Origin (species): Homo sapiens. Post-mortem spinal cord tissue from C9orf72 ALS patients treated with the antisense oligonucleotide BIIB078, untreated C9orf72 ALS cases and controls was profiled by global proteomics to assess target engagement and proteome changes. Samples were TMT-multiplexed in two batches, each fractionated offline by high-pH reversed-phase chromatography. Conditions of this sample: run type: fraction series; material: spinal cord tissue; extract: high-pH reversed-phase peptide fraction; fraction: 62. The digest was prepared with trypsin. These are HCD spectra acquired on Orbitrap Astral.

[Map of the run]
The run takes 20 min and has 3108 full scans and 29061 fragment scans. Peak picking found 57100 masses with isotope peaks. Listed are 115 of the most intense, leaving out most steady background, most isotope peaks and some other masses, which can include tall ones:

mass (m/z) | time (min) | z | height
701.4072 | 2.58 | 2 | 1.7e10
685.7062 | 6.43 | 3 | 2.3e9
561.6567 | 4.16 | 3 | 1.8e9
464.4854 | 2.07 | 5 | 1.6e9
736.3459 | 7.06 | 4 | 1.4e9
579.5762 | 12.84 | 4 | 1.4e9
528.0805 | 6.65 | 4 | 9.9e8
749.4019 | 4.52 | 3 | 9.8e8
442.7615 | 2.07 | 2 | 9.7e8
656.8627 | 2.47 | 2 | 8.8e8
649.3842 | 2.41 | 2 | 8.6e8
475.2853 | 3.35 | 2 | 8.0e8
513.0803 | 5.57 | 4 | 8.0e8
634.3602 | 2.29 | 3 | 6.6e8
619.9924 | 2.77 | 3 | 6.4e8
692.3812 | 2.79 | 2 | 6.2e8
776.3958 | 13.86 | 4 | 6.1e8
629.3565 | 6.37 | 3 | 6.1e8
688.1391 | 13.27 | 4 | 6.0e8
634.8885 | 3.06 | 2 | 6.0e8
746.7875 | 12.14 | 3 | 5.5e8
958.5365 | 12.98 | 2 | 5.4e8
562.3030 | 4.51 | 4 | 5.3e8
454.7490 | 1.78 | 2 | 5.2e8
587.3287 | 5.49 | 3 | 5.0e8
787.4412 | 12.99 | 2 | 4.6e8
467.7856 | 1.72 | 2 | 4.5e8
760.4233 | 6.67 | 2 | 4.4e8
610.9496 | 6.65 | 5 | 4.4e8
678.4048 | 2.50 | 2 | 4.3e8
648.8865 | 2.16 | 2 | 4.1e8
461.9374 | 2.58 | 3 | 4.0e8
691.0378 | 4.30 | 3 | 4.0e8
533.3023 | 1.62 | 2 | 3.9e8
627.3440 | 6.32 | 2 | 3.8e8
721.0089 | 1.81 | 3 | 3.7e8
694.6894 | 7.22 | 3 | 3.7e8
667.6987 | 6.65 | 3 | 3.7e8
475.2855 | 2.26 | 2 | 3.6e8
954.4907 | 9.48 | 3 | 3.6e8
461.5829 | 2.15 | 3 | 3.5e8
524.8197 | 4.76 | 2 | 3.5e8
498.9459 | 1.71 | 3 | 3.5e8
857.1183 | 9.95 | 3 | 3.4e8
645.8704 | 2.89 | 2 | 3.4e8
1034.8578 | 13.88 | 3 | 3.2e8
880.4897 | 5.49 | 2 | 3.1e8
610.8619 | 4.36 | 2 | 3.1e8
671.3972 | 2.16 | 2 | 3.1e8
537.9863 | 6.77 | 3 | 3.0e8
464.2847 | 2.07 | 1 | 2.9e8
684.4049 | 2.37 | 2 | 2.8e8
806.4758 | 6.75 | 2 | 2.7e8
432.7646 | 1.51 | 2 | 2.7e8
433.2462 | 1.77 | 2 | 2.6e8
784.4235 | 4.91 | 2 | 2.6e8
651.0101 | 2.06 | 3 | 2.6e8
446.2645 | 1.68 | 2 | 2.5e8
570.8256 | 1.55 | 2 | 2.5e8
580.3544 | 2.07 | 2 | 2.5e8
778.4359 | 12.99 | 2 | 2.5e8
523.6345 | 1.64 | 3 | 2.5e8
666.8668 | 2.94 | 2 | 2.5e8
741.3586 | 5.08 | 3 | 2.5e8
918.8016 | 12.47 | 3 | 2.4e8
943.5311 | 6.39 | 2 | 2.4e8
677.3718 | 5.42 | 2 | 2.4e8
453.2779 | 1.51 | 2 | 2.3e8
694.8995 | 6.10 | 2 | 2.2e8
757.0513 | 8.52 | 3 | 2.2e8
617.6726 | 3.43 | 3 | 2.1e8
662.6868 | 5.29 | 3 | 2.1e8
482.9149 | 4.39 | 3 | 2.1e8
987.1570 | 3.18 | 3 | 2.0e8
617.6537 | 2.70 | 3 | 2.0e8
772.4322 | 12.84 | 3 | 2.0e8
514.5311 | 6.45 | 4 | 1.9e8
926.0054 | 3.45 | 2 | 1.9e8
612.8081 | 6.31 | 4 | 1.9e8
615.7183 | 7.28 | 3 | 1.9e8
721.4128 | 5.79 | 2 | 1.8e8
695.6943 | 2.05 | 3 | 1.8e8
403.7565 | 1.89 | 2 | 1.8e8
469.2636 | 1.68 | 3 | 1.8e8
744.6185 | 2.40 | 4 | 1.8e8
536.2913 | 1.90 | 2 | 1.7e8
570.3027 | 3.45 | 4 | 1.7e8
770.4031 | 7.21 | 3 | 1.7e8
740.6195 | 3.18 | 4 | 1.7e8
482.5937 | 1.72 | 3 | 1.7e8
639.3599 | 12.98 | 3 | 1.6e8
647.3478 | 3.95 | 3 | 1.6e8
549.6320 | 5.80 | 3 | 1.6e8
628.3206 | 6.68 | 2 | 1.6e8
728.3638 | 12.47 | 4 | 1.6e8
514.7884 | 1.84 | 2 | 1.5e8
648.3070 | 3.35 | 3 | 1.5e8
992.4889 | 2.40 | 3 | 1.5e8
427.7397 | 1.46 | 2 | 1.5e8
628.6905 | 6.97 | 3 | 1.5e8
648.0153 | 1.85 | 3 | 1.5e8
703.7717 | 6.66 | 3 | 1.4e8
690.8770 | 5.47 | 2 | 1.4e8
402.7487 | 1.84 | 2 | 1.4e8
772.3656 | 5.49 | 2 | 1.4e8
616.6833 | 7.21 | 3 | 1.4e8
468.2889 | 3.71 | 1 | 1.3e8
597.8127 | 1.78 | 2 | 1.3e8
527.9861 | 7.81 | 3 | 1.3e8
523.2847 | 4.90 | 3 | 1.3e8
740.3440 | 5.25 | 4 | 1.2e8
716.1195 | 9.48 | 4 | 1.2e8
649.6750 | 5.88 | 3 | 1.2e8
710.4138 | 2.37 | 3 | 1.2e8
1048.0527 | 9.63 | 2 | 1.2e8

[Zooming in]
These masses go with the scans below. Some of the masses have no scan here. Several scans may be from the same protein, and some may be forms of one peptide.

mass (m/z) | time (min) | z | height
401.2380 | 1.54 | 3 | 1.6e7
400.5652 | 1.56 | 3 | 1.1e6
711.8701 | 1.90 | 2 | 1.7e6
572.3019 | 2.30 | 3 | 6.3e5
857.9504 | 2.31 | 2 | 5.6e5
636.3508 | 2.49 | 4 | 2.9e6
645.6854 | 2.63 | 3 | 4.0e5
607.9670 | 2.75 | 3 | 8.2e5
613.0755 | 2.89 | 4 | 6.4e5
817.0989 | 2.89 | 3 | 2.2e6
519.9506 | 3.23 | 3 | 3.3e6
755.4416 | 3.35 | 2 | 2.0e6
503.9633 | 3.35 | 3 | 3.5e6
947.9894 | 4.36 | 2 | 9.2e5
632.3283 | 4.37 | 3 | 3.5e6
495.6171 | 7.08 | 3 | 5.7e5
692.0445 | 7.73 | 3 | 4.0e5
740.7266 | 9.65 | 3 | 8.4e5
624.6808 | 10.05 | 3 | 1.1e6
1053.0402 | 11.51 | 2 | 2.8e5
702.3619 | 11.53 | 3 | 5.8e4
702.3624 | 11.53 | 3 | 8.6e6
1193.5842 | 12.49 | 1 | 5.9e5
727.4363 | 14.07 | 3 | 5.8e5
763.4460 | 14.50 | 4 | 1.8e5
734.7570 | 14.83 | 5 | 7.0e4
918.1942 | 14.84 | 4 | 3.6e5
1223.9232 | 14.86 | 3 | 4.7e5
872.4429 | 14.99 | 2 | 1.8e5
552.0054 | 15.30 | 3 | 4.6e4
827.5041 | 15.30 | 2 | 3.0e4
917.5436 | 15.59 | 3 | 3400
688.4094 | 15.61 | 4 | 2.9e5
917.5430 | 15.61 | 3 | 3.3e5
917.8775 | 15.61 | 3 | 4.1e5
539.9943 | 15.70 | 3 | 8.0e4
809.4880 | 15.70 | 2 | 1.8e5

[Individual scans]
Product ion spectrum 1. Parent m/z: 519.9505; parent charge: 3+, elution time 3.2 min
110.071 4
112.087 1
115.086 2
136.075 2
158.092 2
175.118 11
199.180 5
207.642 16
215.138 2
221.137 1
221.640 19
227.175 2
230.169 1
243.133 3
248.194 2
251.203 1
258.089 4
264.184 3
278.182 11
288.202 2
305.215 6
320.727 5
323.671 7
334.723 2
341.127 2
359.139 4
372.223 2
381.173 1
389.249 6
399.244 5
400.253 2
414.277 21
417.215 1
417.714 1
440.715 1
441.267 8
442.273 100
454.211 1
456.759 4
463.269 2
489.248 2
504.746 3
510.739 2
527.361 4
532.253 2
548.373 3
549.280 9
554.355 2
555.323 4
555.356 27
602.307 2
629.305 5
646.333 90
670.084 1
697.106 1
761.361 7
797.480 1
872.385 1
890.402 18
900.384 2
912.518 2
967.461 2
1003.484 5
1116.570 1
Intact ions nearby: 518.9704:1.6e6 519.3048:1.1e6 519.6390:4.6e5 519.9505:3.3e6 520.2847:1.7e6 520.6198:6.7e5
Proposed sequence: (+304.21)-HIIEDPC(+57.02)TLR (confidence 99%)
Source protein: E3 ubiquitin-protein ligase HUWE1 (HUWE1, Q7Z6Z7)
Annotation:
  110.071 immonium H
  112.087 immonium R-NH3
  158.092 y1-NH3
  175.118 y1
  199.180 int(II-CO)
  215.138 int(TL)
  221.640 b1++
  227.175 int(II)
  243.133 int(IE)
  258.089 int(PC(+57.02))
  278.182 b2++
  288.202 y2
  305.215 intact tag
  323.671 y5++
  334.723 b3++
  341.127 int(PC(+57.02)T-H2O)
  359.139 int(PC(+57.02)T)
  372.223 y3-NH3
  389.249 y3
  399.244 b4++
  414.277 a1
  442.273 b1
  456.759 b5++
  527.361 a2
  532.253 y4-NH3
  549.280 y4
  555.356 b2
  629.305 y5-NH3
  646.333 y5
  761.361 y6
  797.480 b4
  872.385 y7-H2O
  890.402 y7
  1003.484 y8
  1116.570 y9

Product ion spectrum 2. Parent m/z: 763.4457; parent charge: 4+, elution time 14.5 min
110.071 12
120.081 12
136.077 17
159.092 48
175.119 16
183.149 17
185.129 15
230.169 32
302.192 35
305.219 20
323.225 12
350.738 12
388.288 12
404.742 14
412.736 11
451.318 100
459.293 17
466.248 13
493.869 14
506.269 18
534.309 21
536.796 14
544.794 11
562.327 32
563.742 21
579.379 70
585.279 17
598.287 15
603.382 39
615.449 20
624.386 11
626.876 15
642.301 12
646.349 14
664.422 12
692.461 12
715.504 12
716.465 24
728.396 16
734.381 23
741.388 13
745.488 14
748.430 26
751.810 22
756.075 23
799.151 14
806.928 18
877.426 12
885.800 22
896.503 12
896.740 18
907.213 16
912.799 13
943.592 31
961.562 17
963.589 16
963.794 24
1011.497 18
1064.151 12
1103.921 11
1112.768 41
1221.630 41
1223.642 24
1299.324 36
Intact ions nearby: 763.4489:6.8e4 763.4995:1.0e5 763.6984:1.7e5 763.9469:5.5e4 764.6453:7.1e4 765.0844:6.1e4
Proposed sequence: (+304.21)-IGQLVQWGPLK(+304.21)PLMEATLPGHR via the M+1 peak (confidence 80%)
Source protein: Sialidase-3 (NEU3, Q9UQ49), if the peptide is right
Annotation:
  110.071 immonium H
  159.092 immonium W
  175.119 y1
  466.248 y4
  603.382 b3
  716.465 b4
  734.381 y7-NH3
  943.592 b6
  963.589 b12++
  1011.497 y9
  1221.630 y11

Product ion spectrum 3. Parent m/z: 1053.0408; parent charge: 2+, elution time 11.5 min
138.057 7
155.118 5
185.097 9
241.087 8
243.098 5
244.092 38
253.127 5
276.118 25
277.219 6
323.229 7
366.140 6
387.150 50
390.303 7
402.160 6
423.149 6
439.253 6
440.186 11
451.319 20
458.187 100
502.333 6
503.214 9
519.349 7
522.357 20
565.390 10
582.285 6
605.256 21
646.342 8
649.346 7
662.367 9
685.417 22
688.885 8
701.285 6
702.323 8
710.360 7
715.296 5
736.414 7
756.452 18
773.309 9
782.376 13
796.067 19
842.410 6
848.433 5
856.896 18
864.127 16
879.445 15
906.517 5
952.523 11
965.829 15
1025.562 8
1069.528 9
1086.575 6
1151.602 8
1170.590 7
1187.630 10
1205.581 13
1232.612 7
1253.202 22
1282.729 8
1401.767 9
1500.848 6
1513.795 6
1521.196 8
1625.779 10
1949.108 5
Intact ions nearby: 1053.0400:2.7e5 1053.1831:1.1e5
Proposed sequence: (+42.01)-TDQAFVTLTTNDAYAK(+304.21) (confidence 99%)
Source protein: Glycogenin-1 (GYG1, P46976)
Annotation:
  387.150 b3
  402.160 int(TNDA)
  451.319 y1
  458.187 b4
  522.357 y2
  605.256 b5
  685.417 y3
  756.452 y4
  1086.575 y7
  1170.590 y8-NH3
  1187.630 y8
  1401.767 y10

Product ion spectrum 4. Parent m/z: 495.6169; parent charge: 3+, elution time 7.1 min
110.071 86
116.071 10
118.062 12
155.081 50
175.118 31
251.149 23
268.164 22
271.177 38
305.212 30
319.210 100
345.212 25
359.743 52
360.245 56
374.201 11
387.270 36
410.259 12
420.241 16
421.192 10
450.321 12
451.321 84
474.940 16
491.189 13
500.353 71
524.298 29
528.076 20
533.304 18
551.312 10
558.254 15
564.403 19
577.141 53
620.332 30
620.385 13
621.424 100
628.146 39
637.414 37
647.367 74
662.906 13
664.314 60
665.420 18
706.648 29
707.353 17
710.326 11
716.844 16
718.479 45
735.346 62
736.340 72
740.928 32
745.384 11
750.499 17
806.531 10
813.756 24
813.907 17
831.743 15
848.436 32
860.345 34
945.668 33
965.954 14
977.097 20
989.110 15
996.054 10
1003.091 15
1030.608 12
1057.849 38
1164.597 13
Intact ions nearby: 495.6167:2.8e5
Proposed sequence: (+304.21)-DEDALHLVLR (confidence 99%)
Source protein: Sialidase-3 (NEU3, Q9UQ49)
Annotation:
  110.071 immonium H
  175.118 y1
  271.177 y2-NH3
  305.212 intact tag
  319.210 y5++
  387.270 y3
  420.241 b1
  500.353 y4
  524.298 y9-H2O++
  533.304 y9++
  620.385 y5-NH3
  637.414 y5
  664.314 b3
  707.353 a4
  735.346 b4
  750.499 y6
  848.436 b5

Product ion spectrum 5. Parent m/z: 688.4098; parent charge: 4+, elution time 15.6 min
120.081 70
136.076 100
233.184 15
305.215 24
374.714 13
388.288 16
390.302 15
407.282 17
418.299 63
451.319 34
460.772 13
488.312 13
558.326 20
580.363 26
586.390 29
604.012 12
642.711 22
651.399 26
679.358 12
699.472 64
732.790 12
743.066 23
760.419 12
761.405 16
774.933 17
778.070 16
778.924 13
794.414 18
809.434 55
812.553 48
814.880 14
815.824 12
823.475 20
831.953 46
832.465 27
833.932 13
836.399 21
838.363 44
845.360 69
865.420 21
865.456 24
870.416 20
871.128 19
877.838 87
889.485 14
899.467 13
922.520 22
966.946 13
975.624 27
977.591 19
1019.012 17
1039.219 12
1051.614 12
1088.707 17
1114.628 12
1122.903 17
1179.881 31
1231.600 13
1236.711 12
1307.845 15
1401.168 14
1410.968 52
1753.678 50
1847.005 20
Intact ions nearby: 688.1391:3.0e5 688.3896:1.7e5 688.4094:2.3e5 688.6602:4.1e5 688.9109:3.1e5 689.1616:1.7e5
Proposed sequence: (+304.21)-IPALLYIPPTHTFLAFAEK(+304.21) (confidence 99%)
Source protein: Sialidase-3 (NEU3, Q9UQ49)
Annotation:
  120.081 immonium F
  136.076 immonium Y
  305.215 intact tag
  390.302 a1
  418.299 b1
  451.319 y1
  558.326 int(PALLY)
  580.363 y2
  586.390 b3
  651.399 y3
  699.472 b4
  774.933 y11-NH3++
  812.553 b5
  831.953 y12++
  975.624 b6
  1088.707 b7

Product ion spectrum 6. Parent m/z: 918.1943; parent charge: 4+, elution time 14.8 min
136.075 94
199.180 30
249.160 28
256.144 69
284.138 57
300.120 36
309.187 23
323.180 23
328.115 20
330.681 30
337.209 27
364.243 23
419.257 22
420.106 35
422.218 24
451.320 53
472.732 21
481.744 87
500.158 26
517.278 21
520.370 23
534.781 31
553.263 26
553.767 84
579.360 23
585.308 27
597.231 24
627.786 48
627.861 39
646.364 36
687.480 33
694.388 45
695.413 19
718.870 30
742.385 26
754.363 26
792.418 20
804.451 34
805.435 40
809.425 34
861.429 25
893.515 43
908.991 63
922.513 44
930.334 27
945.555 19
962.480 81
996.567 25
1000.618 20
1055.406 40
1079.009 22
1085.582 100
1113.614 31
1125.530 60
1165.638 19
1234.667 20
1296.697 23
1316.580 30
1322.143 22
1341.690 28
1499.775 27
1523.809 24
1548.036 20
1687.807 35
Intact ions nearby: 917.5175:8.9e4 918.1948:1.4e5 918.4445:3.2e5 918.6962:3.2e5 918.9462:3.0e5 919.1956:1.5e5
Proposed sequence: (+304.21)-NPETDTYILFNPWC(+57.02)EDDAVYLDNEK(+304.21) (confidence 90%)
Source protein: Coagulation factor XIII A chain (F13A1, P00488)
Annotation:
  136.075 immonium Y
  419.257 b1
  451.320 y1
  534.781 y6-NH3++
  792.418 y4-NH3
  809.425 y4
  861.429 b5
  922.513 y5
  962.480 b6
  1085.582 y6
  1125.530 b7

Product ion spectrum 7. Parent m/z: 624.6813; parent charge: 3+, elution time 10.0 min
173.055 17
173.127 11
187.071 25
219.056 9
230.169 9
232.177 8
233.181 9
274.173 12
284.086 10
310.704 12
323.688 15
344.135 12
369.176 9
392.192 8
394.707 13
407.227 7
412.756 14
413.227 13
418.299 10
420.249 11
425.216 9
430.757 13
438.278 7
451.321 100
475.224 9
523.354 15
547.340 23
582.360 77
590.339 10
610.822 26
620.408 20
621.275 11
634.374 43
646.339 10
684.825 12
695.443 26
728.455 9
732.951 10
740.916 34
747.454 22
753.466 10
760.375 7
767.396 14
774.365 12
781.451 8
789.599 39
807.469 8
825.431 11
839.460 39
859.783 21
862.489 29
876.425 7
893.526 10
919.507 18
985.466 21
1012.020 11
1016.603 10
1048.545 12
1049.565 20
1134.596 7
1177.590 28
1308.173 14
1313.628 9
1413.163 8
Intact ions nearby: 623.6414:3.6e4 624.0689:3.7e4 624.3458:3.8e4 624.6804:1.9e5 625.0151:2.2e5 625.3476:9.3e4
Proposed sequence: (+304.21)-LESLDGEELMK(+304.21) (confidence 99%)
Source protein: Armadillo-like helical domain-containing protein 3 (ARMH3, Q5T2E6)
Annotation:
  418.299 b1
  451.321 y1
  547.340 b2
  582.360 y2
  610.822 y8-H2O++
  634.374 b3
  695.443 y3
  747.454 b4
  807.469 y4-NH3
  862.489 b5
  919.507 b6
  1048.545 b7
  1177.590 b8

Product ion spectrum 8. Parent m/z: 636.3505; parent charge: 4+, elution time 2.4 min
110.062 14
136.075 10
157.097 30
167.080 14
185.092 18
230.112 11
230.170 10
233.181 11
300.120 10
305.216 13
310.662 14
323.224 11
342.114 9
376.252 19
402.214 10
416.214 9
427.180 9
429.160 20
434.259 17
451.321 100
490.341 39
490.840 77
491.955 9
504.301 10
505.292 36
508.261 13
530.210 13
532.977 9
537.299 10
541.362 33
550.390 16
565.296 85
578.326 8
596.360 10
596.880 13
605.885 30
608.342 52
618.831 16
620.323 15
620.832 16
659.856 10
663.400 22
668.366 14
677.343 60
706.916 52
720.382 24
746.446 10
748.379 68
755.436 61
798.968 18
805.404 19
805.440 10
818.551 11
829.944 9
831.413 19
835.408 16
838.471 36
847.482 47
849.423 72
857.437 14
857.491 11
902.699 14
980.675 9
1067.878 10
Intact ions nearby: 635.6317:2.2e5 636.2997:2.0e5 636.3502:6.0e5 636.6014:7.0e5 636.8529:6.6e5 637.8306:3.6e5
Proposed sequence: (+304.21)-AEDGATPSPSN(+0.98)ETPK(+304.21)K(+304.21) (confidence 99%)
Source protein: Myristoylated alanine-rich C-kinase substrate (MARCKS, P29966)
Annotation:
  157.097 int(PS-CO)
  167.080 int(PS-H2O)
  185.092 int(PS)
  230.112 int(GAT)
  300.120 int(PSN(+0.98))
  305.216 intact tag
  376.252 b1
  429.160 int(PSN(+0.98)E)
  451.321 y1
  490.840 y3++
  505.292 b2
  530.210 int(PSN(+0.98)ET)
  532.977 y9+++
  541.362 y4++
  596.880 y5-H2O++
  605.885 y5++
  620.323 b3
  663.400 y6++
  677.343 b4
  706.916 y7++
  720.382 a5
  746.446 y8-H2O++
  748.379 b5
  755.436 y8++
  798.968 y9++
  831.413 b6-H2O
  838.471 y10-H2O++
  847.482 y10++
  849.423 b6
  980.675 y3

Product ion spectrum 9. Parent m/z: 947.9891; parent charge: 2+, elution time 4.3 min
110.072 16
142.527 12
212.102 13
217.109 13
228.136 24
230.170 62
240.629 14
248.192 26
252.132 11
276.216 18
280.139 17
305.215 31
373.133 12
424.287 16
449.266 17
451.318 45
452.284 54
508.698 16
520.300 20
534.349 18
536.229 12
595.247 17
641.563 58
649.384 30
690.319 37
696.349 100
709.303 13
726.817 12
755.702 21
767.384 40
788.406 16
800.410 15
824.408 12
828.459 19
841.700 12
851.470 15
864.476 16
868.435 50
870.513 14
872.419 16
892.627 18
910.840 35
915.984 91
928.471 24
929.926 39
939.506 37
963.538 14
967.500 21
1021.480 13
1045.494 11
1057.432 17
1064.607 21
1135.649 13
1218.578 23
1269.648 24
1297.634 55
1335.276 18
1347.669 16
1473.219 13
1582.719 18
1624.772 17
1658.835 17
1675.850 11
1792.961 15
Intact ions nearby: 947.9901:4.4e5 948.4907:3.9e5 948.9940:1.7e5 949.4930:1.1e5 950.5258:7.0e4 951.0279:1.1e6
Proposed sequence: (+304.21)-FEDATVQSDM(+15.99)K(+304.21) (confidence 99%)
Source protein: Heat shock-related 70 kDa protein 2 (HSPA2, P54652)
Annotation:
  305.215 intact tag
  424.287 a1
  451.318 y1
  452.284 b1
  649.384 y3-CH4SO
  696.349 b3
  767.384 b4
  800.410 y4
  864.476 y5-CH4SO
  868.435 b5
  915.984 precursor-CH4SO++
  928.471 y5
  939.506 a6
  963.538 y6-CH4SO
  967.500 b6

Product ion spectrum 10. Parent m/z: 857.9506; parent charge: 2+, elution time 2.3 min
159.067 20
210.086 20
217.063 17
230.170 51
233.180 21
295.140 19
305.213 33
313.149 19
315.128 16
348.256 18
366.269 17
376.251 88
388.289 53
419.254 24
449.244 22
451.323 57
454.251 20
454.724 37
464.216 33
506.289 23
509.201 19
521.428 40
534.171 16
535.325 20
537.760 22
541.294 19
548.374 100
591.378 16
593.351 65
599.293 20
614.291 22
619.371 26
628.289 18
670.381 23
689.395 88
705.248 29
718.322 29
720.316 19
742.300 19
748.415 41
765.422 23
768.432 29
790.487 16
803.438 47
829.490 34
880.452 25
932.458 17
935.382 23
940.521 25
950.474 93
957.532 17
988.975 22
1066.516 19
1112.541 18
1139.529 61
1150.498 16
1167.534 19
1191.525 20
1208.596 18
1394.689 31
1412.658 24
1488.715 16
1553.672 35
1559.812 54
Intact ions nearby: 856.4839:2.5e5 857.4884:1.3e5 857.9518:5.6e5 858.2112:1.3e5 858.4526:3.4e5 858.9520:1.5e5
Proposed sequence: (+304.21)-GGSLESDGC(+57.02)PK(+304.21) (confidence 99%)
Source protein: Methyl-CpG-binding protein 2 (MECP2, P51608)
Annotation:
  305.213 intact tag
  419.254 b2
  451.323 y1
  506.289 b3
  548.374 y2
  591.378 a4
  619.371 b4
  748.415 b5
  765.422 y4
  880.452 y5
  932.458 b7-H2O
  950.474 b7
  1139.529 a9
  1167.534 b9

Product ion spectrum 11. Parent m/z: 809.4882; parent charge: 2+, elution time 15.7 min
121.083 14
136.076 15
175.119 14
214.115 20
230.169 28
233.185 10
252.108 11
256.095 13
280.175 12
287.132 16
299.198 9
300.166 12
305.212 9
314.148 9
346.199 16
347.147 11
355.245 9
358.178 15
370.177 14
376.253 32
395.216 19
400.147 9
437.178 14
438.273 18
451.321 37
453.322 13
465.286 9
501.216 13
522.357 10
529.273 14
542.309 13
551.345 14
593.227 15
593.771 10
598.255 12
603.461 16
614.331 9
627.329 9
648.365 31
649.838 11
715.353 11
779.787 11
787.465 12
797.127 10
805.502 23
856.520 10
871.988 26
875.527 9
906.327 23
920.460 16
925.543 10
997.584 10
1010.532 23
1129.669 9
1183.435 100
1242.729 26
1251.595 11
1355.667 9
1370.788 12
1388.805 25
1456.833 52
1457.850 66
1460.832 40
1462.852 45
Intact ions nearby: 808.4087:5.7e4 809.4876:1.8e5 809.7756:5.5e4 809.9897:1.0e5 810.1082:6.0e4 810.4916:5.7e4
Proposed sequence: (+304.21)-AILC(+57.02)LLLGGVER (confidence 90%)
Source protein: DNA replication licensing factor MCM3 (MCM3, P25205)
Annotation:
  175.119 y1
  287.132 y2-NH3
  305.212 intact tag
  376.253 b1
  856.520 y8
  875.527 b5
  1242.729 y11

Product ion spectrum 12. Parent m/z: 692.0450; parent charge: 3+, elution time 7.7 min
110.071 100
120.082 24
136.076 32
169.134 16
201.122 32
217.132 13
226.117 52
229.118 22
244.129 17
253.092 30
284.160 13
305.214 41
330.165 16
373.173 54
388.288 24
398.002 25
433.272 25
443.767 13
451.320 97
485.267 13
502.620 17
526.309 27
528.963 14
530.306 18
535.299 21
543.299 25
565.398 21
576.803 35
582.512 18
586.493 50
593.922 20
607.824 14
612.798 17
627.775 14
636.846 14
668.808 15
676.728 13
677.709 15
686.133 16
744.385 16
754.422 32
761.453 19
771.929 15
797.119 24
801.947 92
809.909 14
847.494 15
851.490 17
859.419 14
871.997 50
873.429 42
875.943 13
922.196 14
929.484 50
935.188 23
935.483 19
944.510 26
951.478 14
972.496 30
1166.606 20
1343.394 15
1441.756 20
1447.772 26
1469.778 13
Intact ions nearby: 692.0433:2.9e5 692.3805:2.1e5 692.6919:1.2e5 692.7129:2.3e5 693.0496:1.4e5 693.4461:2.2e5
Proposed sequence: (+304.21)-FYEEVHDLERK(+304.21) via the M+1 peak (confidence 90%)
Source protein: Nucleosome assembly protein 1-like 4 (NAP1L4, Q99733) (or a close relative)
Annotation:
  110.071 immonium H
  120.082 immonium F
  136.076 immonium Y
  305.214 intact tag
  451.320 y1
  612.798 b7++
  744.385 b3
  873.429 b4
  972.496 b5
  1441.756 y9-NH3

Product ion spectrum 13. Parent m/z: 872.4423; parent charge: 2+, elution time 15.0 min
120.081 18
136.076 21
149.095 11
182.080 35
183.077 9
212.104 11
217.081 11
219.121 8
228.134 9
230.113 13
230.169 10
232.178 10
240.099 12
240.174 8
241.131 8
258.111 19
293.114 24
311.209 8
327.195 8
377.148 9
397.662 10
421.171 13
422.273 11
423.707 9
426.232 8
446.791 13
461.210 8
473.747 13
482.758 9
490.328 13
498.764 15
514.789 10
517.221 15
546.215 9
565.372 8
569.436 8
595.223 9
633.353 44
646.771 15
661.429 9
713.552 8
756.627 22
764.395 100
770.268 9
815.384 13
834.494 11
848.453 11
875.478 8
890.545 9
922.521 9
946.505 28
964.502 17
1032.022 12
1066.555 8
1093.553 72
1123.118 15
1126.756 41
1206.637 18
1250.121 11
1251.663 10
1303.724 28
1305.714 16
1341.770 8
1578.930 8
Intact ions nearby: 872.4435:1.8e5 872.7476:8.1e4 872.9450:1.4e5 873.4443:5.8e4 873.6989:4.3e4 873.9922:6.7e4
Proposed sequence: (+304.21)-NVDMLSELVQEY (confidence 99%)
Source protein: Nucleosome assembly protein 1-like 4 (NAP1L4, Q99733)
Annotation:
  136.076 immonium Y
  182.080 y1
  293.114 y2-H2O
  421.171 y3-H2O
  461.210 int(MLSE)
  490.328 a2
  633.353 b3
  764.395 b4
  946.505 b6-H2O
  964.502 b6
  1093.553 b7
  1206.637 b8
  1305.714 b9

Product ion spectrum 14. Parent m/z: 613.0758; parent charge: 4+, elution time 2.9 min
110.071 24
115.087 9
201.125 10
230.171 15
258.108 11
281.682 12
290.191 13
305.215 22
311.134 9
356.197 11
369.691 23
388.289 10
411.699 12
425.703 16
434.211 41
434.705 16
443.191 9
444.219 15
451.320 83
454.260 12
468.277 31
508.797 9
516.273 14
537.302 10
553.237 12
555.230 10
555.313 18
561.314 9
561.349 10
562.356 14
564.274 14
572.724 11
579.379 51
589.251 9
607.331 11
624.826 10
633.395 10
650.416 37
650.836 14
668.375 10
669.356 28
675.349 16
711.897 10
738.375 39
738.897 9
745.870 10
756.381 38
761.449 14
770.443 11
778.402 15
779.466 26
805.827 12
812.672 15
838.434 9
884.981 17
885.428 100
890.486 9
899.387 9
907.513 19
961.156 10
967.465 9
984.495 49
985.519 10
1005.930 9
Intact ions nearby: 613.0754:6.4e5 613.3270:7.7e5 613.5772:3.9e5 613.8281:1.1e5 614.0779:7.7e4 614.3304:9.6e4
Proposed sequence: (+304.21)-YSNSEVVTGSGRQ(+0.98)EAQK(+304.21) (confidence 90%)
Source protein: Cytoplasmic FMR1-interacting protein 1 (CYFIP1, Q7L576)
Annotation:
  201.125 int(VT)
  281.682 y2-NH3++
  290.191 y2++
  305.215 intact tag
  451.320 y1
  468.277 b1
  537.302 b2-H2O
  555.313 b2
  561.314 y7++
  562.356 y2-NH3
  579.379 y2
  624.826 y9-NH3++
  633.395 y3-NH3
  650.416 y3
  669.356 b3
  675.349 y10-NH3++
  738.375 b4-H2O
  756.381 b4
  761.449 y4-H2O
  779.466 y4
  885.428 b5
  890.486 y5-H2O
  967.465 b6-NH3
  984.495 b6

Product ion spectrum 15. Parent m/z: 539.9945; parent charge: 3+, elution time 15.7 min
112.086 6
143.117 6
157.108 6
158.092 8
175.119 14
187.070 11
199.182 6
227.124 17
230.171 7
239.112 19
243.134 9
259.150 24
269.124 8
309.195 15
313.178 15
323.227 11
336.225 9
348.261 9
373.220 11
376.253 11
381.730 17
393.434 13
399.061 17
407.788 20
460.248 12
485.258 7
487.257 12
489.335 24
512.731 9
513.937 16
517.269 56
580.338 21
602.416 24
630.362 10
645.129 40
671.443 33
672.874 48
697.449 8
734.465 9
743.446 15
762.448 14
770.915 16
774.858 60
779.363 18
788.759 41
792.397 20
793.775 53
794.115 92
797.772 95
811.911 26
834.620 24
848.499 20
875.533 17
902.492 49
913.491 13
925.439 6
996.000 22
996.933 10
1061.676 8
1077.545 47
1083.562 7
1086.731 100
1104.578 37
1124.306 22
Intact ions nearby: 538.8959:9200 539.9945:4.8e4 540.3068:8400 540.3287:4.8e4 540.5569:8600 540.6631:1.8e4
The same neutral mass as scan 11, at another charge and at about the same time. Shared peaks include scan 11's b1, b5 and y1.
Proposed sequence: (+304.21)-AILC(+57.02)LLLGGVER (confidence 90%)
Source protein: DNA replication licensing factor MCM3 (MCM3, P25205)
Annotation:
  112.086 immonium R-NH3
  157.108 y1-H2O
  158.092 y1-NH3
  175.119 y1
  348.261 a1
  376.253 b1
  460.248 y4
  489.335 b2
  517.269 y5
  602.416 b3
  630.362 y6
  743.446 y7
  762.448 b4
  875.533 b5

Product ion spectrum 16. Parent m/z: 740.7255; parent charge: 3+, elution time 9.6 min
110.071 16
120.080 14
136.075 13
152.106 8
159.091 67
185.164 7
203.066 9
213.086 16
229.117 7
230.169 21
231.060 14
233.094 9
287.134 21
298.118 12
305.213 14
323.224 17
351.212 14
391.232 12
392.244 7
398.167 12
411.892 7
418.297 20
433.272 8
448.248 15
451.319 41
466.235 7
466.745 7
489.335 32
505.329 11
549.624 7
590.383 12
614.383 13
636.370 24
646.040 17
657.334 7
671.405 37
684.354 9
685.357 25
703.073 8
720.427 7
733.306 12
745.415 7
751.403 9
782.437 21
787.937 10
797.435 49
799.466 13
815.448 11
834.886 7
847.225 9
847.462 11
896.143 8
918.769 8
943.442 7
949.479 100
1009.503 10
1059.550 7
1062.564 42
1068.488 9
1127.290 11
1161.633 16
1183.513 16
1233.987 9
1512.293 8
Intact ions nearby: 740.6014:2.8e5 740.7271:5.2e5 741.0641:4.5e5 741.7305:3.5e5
Proposed sequence: (+304.21)-IATEDDLVEMQGYK(+304.21) (confidence 99%)
Source protein: Mitofusin-1 (MFN1, Q8IWA4)
Annotation:
  136.075 immonium Y
  305.213 intact tag
  418.297 b1
  451.319 y1
  489.335 b2
  590.383 b3
  614.383 y2
  671.405 y3
  685.357 y9-NH3++
  782.437 y4-NH3
  799.466 y4
  949.479 b6
  1059.550 y6
  1062.564 b7
  1161.633 b8

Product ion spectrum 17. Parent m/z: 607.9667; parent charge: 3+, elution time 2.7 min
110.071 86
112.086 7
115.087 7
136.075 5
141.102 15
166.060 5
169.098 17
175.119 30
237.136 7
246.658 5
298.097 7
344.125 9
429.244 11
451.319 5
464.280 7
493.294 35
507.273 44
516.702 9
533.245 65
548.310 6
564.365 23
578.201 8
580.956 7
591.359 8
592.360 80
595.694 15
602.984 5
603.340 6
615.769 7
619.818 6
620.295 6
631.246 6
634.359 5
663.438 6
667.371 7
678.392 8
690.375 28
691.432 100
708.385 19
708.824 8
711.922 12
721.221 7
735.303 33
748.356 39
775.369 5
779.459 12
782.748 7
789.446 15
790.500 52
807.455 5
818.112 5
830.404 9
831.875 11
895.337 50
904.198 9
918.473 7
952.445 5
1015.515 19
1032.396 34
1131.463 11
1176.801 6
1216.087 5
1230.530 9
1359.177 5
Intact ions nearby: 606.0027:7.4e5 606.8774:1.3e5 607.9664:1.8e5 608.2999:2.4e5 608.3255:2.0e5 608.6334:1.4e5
Proposed sequence: (+304.21)-TSVVVHC(+57.02)SDGWDR (confidence 99%)
Source protein: Phosphatidylinositol-3-phosphate phosphatase MTMR1 (MTMR1, Q13613) (or a close relative)
Annotation:
  110.071 immonium H
  112.086 immonium R-NH3
  175.119 y1
  237.136 int(VH)
  298.097 int(HC(+57.02))
  464.280 b6++
  493.294 b2
  516.702 y8++
  533.245 y4
  564.365 a3
  592.360 b3
  615.769 y10++
  631.246 y5-NH3
  663.438 a4
  691.432 b4
  708.824 y12++
  735.303 y6
  790.500 b5
  895.337 y7
  1032.396 y8
  1131.463 y9
  1230.530 y10

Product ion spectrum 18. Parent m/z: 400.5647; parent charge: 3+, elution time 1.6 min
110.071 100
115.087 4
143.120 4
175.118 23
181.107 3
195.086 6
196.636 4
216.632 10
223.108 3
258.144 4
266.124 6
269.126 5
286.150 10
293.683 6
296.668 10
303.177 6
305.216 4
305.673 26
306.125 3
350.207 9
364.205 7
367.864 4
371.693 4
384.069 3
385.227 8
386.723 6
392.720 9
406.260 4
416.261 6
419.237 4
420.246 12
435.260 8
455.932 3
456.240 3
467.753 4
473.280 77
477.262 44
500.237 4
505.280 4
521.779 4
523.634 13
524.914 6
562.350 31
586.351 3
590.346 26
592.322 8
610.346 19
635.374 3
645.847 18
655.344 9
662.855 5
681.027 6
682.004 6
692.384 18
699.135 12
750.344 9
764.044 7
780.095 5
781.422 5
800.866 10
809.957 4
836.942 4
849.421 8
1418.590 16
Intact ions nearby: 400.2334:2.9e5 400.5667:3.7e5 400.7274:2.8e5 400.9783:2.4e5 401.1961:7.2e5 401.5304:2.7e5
Proposed sequence: (+304.21)-DGLHGIQR (confidence 99%)
Source protein: Laminin subunit alpha-3 (LAMA3, Q16787)
Annotation:
  110.071 immonium H
  175.118 y1
  195.086 int(HG)
  286.150 y2-NH3
  303.177 y2
  305.216 intact tag
  305.673 y5++
  364.205 b4++
  392.720 b5++
  416.261 y3
  420.246 b1
  473.280 y4
  477.262 b2
  562.350 a3
  590.346 b3
  610.346 y5

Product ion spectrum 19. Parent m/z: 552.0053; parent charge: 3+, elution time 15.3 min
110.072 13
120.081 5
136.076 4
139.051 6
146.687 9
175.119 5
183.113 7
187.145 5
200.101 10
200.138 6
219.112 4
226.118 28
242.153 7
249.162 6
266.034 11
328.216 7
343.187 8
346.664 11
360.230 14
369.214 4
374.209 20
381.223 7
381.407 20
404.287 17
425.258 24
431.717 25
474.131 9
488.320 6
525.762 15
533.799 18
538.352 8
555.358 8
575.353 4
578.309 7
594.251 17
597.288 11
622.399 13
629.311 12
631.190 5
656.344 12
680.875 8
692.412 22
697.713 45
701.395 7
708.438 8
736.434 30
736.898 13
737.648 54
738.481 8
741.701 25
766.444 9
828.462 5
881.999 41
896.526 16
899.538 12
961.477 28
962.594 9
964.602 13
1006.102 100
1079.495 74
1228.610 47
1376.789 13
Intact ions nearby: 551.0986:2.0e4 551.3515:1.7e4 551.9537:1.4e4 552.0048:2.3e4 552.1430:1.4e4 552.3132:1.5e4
Proposed sequence: (+304.21)-VFANILLYIQR (confidence 90%)
Source protein: Eukaryotic translation initiation factor 3 subunit L (EIF3L, Q9Y262)
Annotation:
  120.081 immonium F
  136.076 immonium Y
  175.119 y1
  404.287 b1
  622.399 b3
  692.412 y5
  708.438 a4
  736.434 b4
  962.594 b6

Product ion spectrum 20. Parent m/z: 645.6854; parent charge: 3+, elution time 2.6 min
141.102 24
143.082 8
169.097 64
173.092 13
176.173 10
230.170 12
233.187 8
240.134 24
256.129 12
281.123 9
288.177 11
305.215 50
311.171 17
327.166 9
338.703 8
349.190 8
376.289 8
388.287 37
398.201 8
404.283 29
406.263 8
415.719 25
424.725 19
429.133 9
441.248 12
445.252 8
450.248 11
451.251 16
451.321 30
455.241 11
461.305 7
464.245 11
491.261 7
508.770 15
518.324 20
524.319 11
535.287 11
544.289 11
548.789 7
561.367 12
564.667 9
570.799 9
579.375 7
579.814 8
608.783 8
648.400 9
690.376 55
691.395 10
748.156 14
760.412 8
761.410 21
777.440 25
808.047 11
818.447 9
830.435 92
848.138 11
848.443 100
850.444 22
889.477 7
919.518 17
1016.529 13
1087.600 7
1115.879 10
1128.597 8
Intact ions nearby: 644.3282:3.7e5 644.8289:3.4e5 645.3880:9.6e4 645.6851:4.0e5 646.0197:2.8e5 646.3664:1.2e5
Proposed sequence: (+304.21)-VNGDASPAAAES(-18.01)GAK(+304.21) (confidence 75%); alternatively (+304.21)-VNGDASPAAAE(-18.01)SGAK(+304.21) (confidence 10%)
These differ only in where the modification sits.
Source protein: Myristoylated alanine-rich C-kinase substrate (MARCKS, P29966)
Annotation (first sequence):
  141.102 int(PA-CO)
  143.082 int(AA)
  169.097 int(PA)
  240.134 int(PAA)
  256.129 int(ASP)
  305.215 intact tag
  311.171 int(PAAA)
  327.166 int(ASPA)
  376.289 a1
  404.283 b1
  451.251 y7-H2O++
  451.321 y1
  518.324 b2
  561.367 y3-H2O
  579.375 y3
  648.400 y4
  690.376 b4
  760.412 y5-NH3
  761.410 b5
  777.440 y5
  830.435 b6-H2O
  848.443 b6
  919.518 y7
  1016.529 b8
  1087.600 y9

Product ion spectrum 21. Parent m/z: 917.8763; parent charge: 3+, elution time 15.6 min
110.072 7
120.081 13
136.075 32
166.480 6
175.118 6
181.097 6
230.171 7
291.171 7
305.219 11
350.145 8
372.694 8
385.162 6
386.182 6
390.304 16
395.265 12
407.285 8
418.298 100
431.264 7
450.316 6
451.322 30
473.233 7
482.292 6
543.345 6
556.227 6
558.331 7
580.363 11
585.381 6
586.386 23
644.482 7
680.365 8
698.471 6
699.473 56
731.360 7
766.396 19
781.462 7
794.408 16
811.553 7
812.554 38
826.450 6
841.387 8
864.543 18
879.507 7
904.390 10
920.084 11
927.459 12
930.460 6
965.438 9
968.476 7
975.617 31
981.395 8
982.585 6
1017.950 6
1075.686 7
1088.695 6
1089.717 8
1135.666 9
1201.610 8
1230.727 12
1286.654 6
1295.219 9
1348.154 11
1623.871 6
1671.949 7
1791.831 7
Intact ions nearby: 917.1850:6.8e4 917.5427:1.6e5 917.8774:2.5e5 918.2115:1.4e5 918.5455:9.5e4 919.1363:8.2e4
Proposed sequence: (+304.21)-IPALLYIPPTHTFLAFAEK(+304.21) via the M+1 peak (confidence 99%)
Source protein: Sialidase-3 (NEU3, Q9UQ49)
Annotation:
  110.072 immonium H
  120.081 immonium F
  136.075 immonium Y
  386.182 int(HTF)
  390.304 a1
  395.265 int(PALL)
  418.298 b1
  451.322 y1
  558.331 int(PALLY)
  580.363 y2
  586.386 b3
  699.473 b4
  812.554 b5
  879.507 y13-H2O++
  975.617 b6
  982.585 y6
  1088.695 b7

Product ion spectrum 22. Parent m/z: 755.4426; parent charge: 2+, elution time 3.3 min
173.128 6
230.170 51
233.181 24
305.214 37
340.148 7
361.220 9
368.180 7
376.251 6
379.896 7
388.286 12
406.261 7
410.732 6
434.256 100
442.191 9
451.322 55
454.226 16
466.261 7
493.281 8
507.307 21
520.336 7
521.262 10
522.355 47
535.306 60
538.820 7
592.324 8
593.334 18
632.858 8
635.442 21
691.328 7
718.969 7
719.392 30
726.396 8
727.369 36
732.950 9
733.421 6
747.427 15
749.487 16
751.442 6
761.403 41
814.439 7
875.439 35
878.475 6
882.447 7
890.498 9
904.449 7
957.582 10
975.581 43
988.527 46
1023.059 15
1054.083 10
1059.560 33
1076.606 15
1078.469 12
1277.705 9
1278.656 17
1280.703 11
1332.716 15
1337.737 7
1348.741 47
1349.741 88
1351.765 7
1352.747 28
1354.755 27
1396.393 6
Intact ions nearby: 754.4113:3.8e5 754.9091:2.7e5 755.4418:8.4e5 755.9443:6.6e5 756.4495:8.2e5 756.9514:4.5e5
Proposed sequence: (+304.21)-ETPENLAK(+304.21) (confidence 99%)
Source protein: Phenylalanine--tRNA ligase beta subunit (FARSB, Q9NSD9)
Annotation:
  305.214 intact tag
  406.261 a1
  434.256 b1
  442.191 int(TPEN)
  451.322 y1
  507.307 a2
  522.355 y2
  535.306 b2
  538.820 y7++
  635.442 y3
  749.487 y4
  761.403 b4
  875.439 b5
  957.582 y6-H2O
  975.581 y6
  988.527 b6
  1059.560 b7
  1076.606 y7

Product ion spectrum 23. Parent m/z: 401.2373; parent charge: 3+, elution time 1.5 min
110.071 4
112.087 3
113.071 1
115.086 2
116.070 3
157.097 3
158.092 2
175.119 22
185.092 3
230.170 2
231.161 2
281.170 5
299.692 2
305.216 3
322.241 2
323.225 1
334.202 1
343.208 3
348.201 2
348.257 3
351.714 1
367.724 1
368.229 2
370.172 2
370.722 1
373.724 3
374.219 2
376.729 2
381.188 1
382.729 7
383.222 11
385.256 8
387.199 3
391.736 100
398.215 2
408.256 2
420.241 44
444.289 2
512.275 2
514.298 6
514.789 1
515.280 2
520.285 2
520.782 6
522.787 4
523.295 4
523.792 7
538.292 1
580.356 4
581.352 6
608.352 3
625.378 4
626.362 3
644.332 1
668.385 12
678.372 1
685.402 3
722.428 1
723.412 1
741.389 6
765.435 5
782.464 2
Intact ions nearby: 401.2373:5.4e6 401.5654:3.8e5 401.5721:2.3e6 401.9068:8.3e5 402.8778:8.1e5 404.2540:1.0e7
Proposed sequence: (+304.21)-DPSGRPLR (confidence 95%)
Source protein: Transcription factor p65 (RELA, Q04206)
Annotation:
  112.087 immonium R-NH3
  157.097 int(PS-CO)
  158.092 y1-NH3
  175.119 y1
  185.092 int(PS)
  299.692 y5++
  305.216 intact tag
  334.202 y6-H2O++
  343.208 y6++
  368.229 y3-NH3
  382.729 y7-H2O++
  383.222 y7-NH3++
  385.256 y3
  391.736 y7++
  398.215 int(PSGR)
  420.241 b1
  514.298 b7++
  581.352 y5-NH3
  608.352 int(PSGRPL)
  668.385 y6-NH3
  765.435 y7-NH3
  782.464 y7

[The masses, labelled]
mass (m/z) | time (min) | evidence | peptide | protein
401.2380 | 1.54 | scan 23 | (+304.21)-DPSGRPLR | RELA
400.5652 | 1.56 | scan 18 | (+304.21)-DGLHGIQR | LAMA3
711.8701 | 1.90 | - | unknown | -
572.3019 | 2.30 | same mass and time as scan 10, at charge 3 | (+304.21)-GGSLESDGC(+57.02)PK(+304.21) | MECP2
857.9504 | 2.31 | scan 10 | (+304.21)-GGSLESDGC(+57.02)PK(+304.21) | MECP2
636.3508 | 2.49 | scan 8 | (+304.21)-AEDGATPSPSN(+0.98)ETPK(+304.21)K(+304.21) | MARCKS
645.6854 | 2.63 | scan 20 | (+304.21)-VNGDASPAAAES(-18.01)GAK(+304.21) (site uncertain) | MARCKS
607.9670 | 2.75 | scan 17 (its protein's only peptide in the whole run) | (+304.21)-TSVVVHC(+57.02)SDGWDR | MTMR1 (or a close relative) (rests on one peptide)
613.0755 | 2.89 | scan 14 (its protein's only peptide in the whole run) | (+304.21)-YSNSEVVTGSGRQ(+0.98)EAQK(+304.21) | CYFIP1 (rests on one peptide)
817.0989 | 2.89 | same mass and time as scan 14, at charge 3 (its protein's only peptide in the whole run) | (+304.21)-YSNSEVVTGSGRQ(+0.98)EAQK(+304.21) | CYFIP1 (rests on one peptide)
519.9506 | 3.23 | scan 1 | (+304.21)-HIIEDPC(+57.02)TLR | HUWE1
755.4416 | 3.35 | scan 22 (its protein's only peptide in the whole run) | (+304.21)-ETPENLAK(+304.21) | FARSB (rests on one peptide)
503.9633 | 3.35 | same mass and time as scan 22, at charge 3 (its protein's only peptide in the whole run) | (+304.21)-ETPENLAK(+304.21) | FARSB (rests on one peptide)
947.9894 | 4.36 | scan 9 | (+304.21)-FEDATVQSDM(+15.99)K(+304.21) | HSPA2
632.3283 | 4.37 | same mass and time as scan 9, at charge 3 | (+304.21)-FEDATVQSDM(+15.99)K(+304.21) | HSPA2
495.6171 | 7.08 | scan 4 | (+304.21)-DEDALHLVLR | NEU3
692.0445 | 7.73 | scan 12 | (+304.21)-FYEEVHDLERK(+304.21) via the M+1 peak | NAP1L4 (or a close relative)
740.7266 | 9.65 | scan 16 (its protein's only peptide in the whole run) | (+304.21)-IATEDDLVEMQGYK(+304.21) | MFN1 (rests on one peptide)
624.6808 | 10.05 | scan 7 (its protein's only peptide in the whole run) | (+304.21)-LESLDGEELMK(+304.21) | ARMH3 (rests on one peptide)
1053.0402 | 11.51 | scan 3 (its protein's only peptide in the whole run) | (+42.01)-TDQAFVTLTTNDAYAK(+304.21) | GYG1 (rests on one peptide)
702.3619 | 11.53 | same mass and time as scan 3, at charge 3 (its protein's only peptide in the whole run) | (+42.01)-TDQAFVTLTTNDAYAK(+304.21) | GYG1 (rests on one peptide)
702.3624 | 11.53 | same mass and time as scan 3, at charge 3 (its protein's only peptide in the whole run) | (+42.01)-TDQAFVTLTTNDAYAK(+304.21) | GYG1 (rests on one peptide)
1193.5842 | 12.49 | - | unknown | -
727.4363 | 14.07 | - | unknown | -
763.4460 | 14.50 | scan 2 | (+304.21)-IGQLVQWGPLK(+304.21)PLMEATLPGHR via the M+1 peak (uncertain) | NEU3, if the peptide is right
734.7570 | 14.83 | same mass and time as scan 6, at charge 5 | (+304.21)-NPETDTYILFNPWC(+57.02)EDDAVYLDNEK(+304.21) | F13A1
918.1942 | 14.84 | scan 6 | (+304.21)-NPETDTYILFNPWC(+57.02)EDDAVYLDNEK(+304.21) | F13A1
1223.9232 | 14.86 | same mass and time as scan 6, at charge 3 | (+304.21)-NPETDTYILFNPWC(+57.02)EDDAVYLDNEK(+304.21) | F13A1
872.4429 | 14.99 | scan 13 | (+304.21)-NVDMLSELVQEY | NAP1L4
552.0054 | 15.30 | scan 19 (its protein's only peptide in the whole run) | (+304.21)-VFANILLYIQR | EIF3L (rests on one peptide)
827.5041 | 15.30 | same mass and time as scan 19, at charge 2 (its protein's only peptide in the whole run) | (+304.21)-VFANILLYIQR | EIF3L (rests on one peptide)
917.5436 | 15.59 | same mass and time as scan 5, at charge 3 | (+304.21)-IPALLYIPPTHTFLAFAEK(+304.21) | NEU3
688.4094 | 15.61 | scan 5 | (+304.21)-IPALLYIPPTHTFLAFAEK(+304.21) | NEU3
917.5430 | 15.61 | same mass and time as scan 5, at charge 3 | (+304.21)-IPALLYIPPTHTFLAFAEK(+304.21) | NEU3
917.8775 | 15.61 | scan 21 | (+304.21)-IPALLYIPPTHTFLAFAEK(+304.21) via the M+1 peak | NEU3
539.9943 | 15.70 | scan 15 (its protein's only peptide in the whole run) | (+304.21)-AILC(+57.02)LLLGGVER | MCM3 (rests on one peptide)
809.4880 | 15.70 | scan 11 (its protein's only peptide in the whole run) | (+304.21)-AILC(+57.02)LLLGGVER | MCM3 (rests on one peptide)

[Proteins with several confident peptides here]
- Scans 4, 5 and 21: 2 peptides of Sialidase-3 (NEU3, Q9UQ49). These scans cover residues 26-44 and 50-59 of its 428 residues. Scan 2 may belong here too.
- Scans 8 and 20: 2 peptides of Myristoylated alanine-rich C-kinase substrate (MARCKS, P29966). These scans cover residues 41-55 and 138-153 of its 332 residues.
- Scans 12 and 13: 2 peptides of Nucleosome assembly protein 1-like 4 (NAP1L4, Q99733). These scans cover residues 84-94 and 169-180 of its 375 residues. 1 of the peptides could also come from a close relative.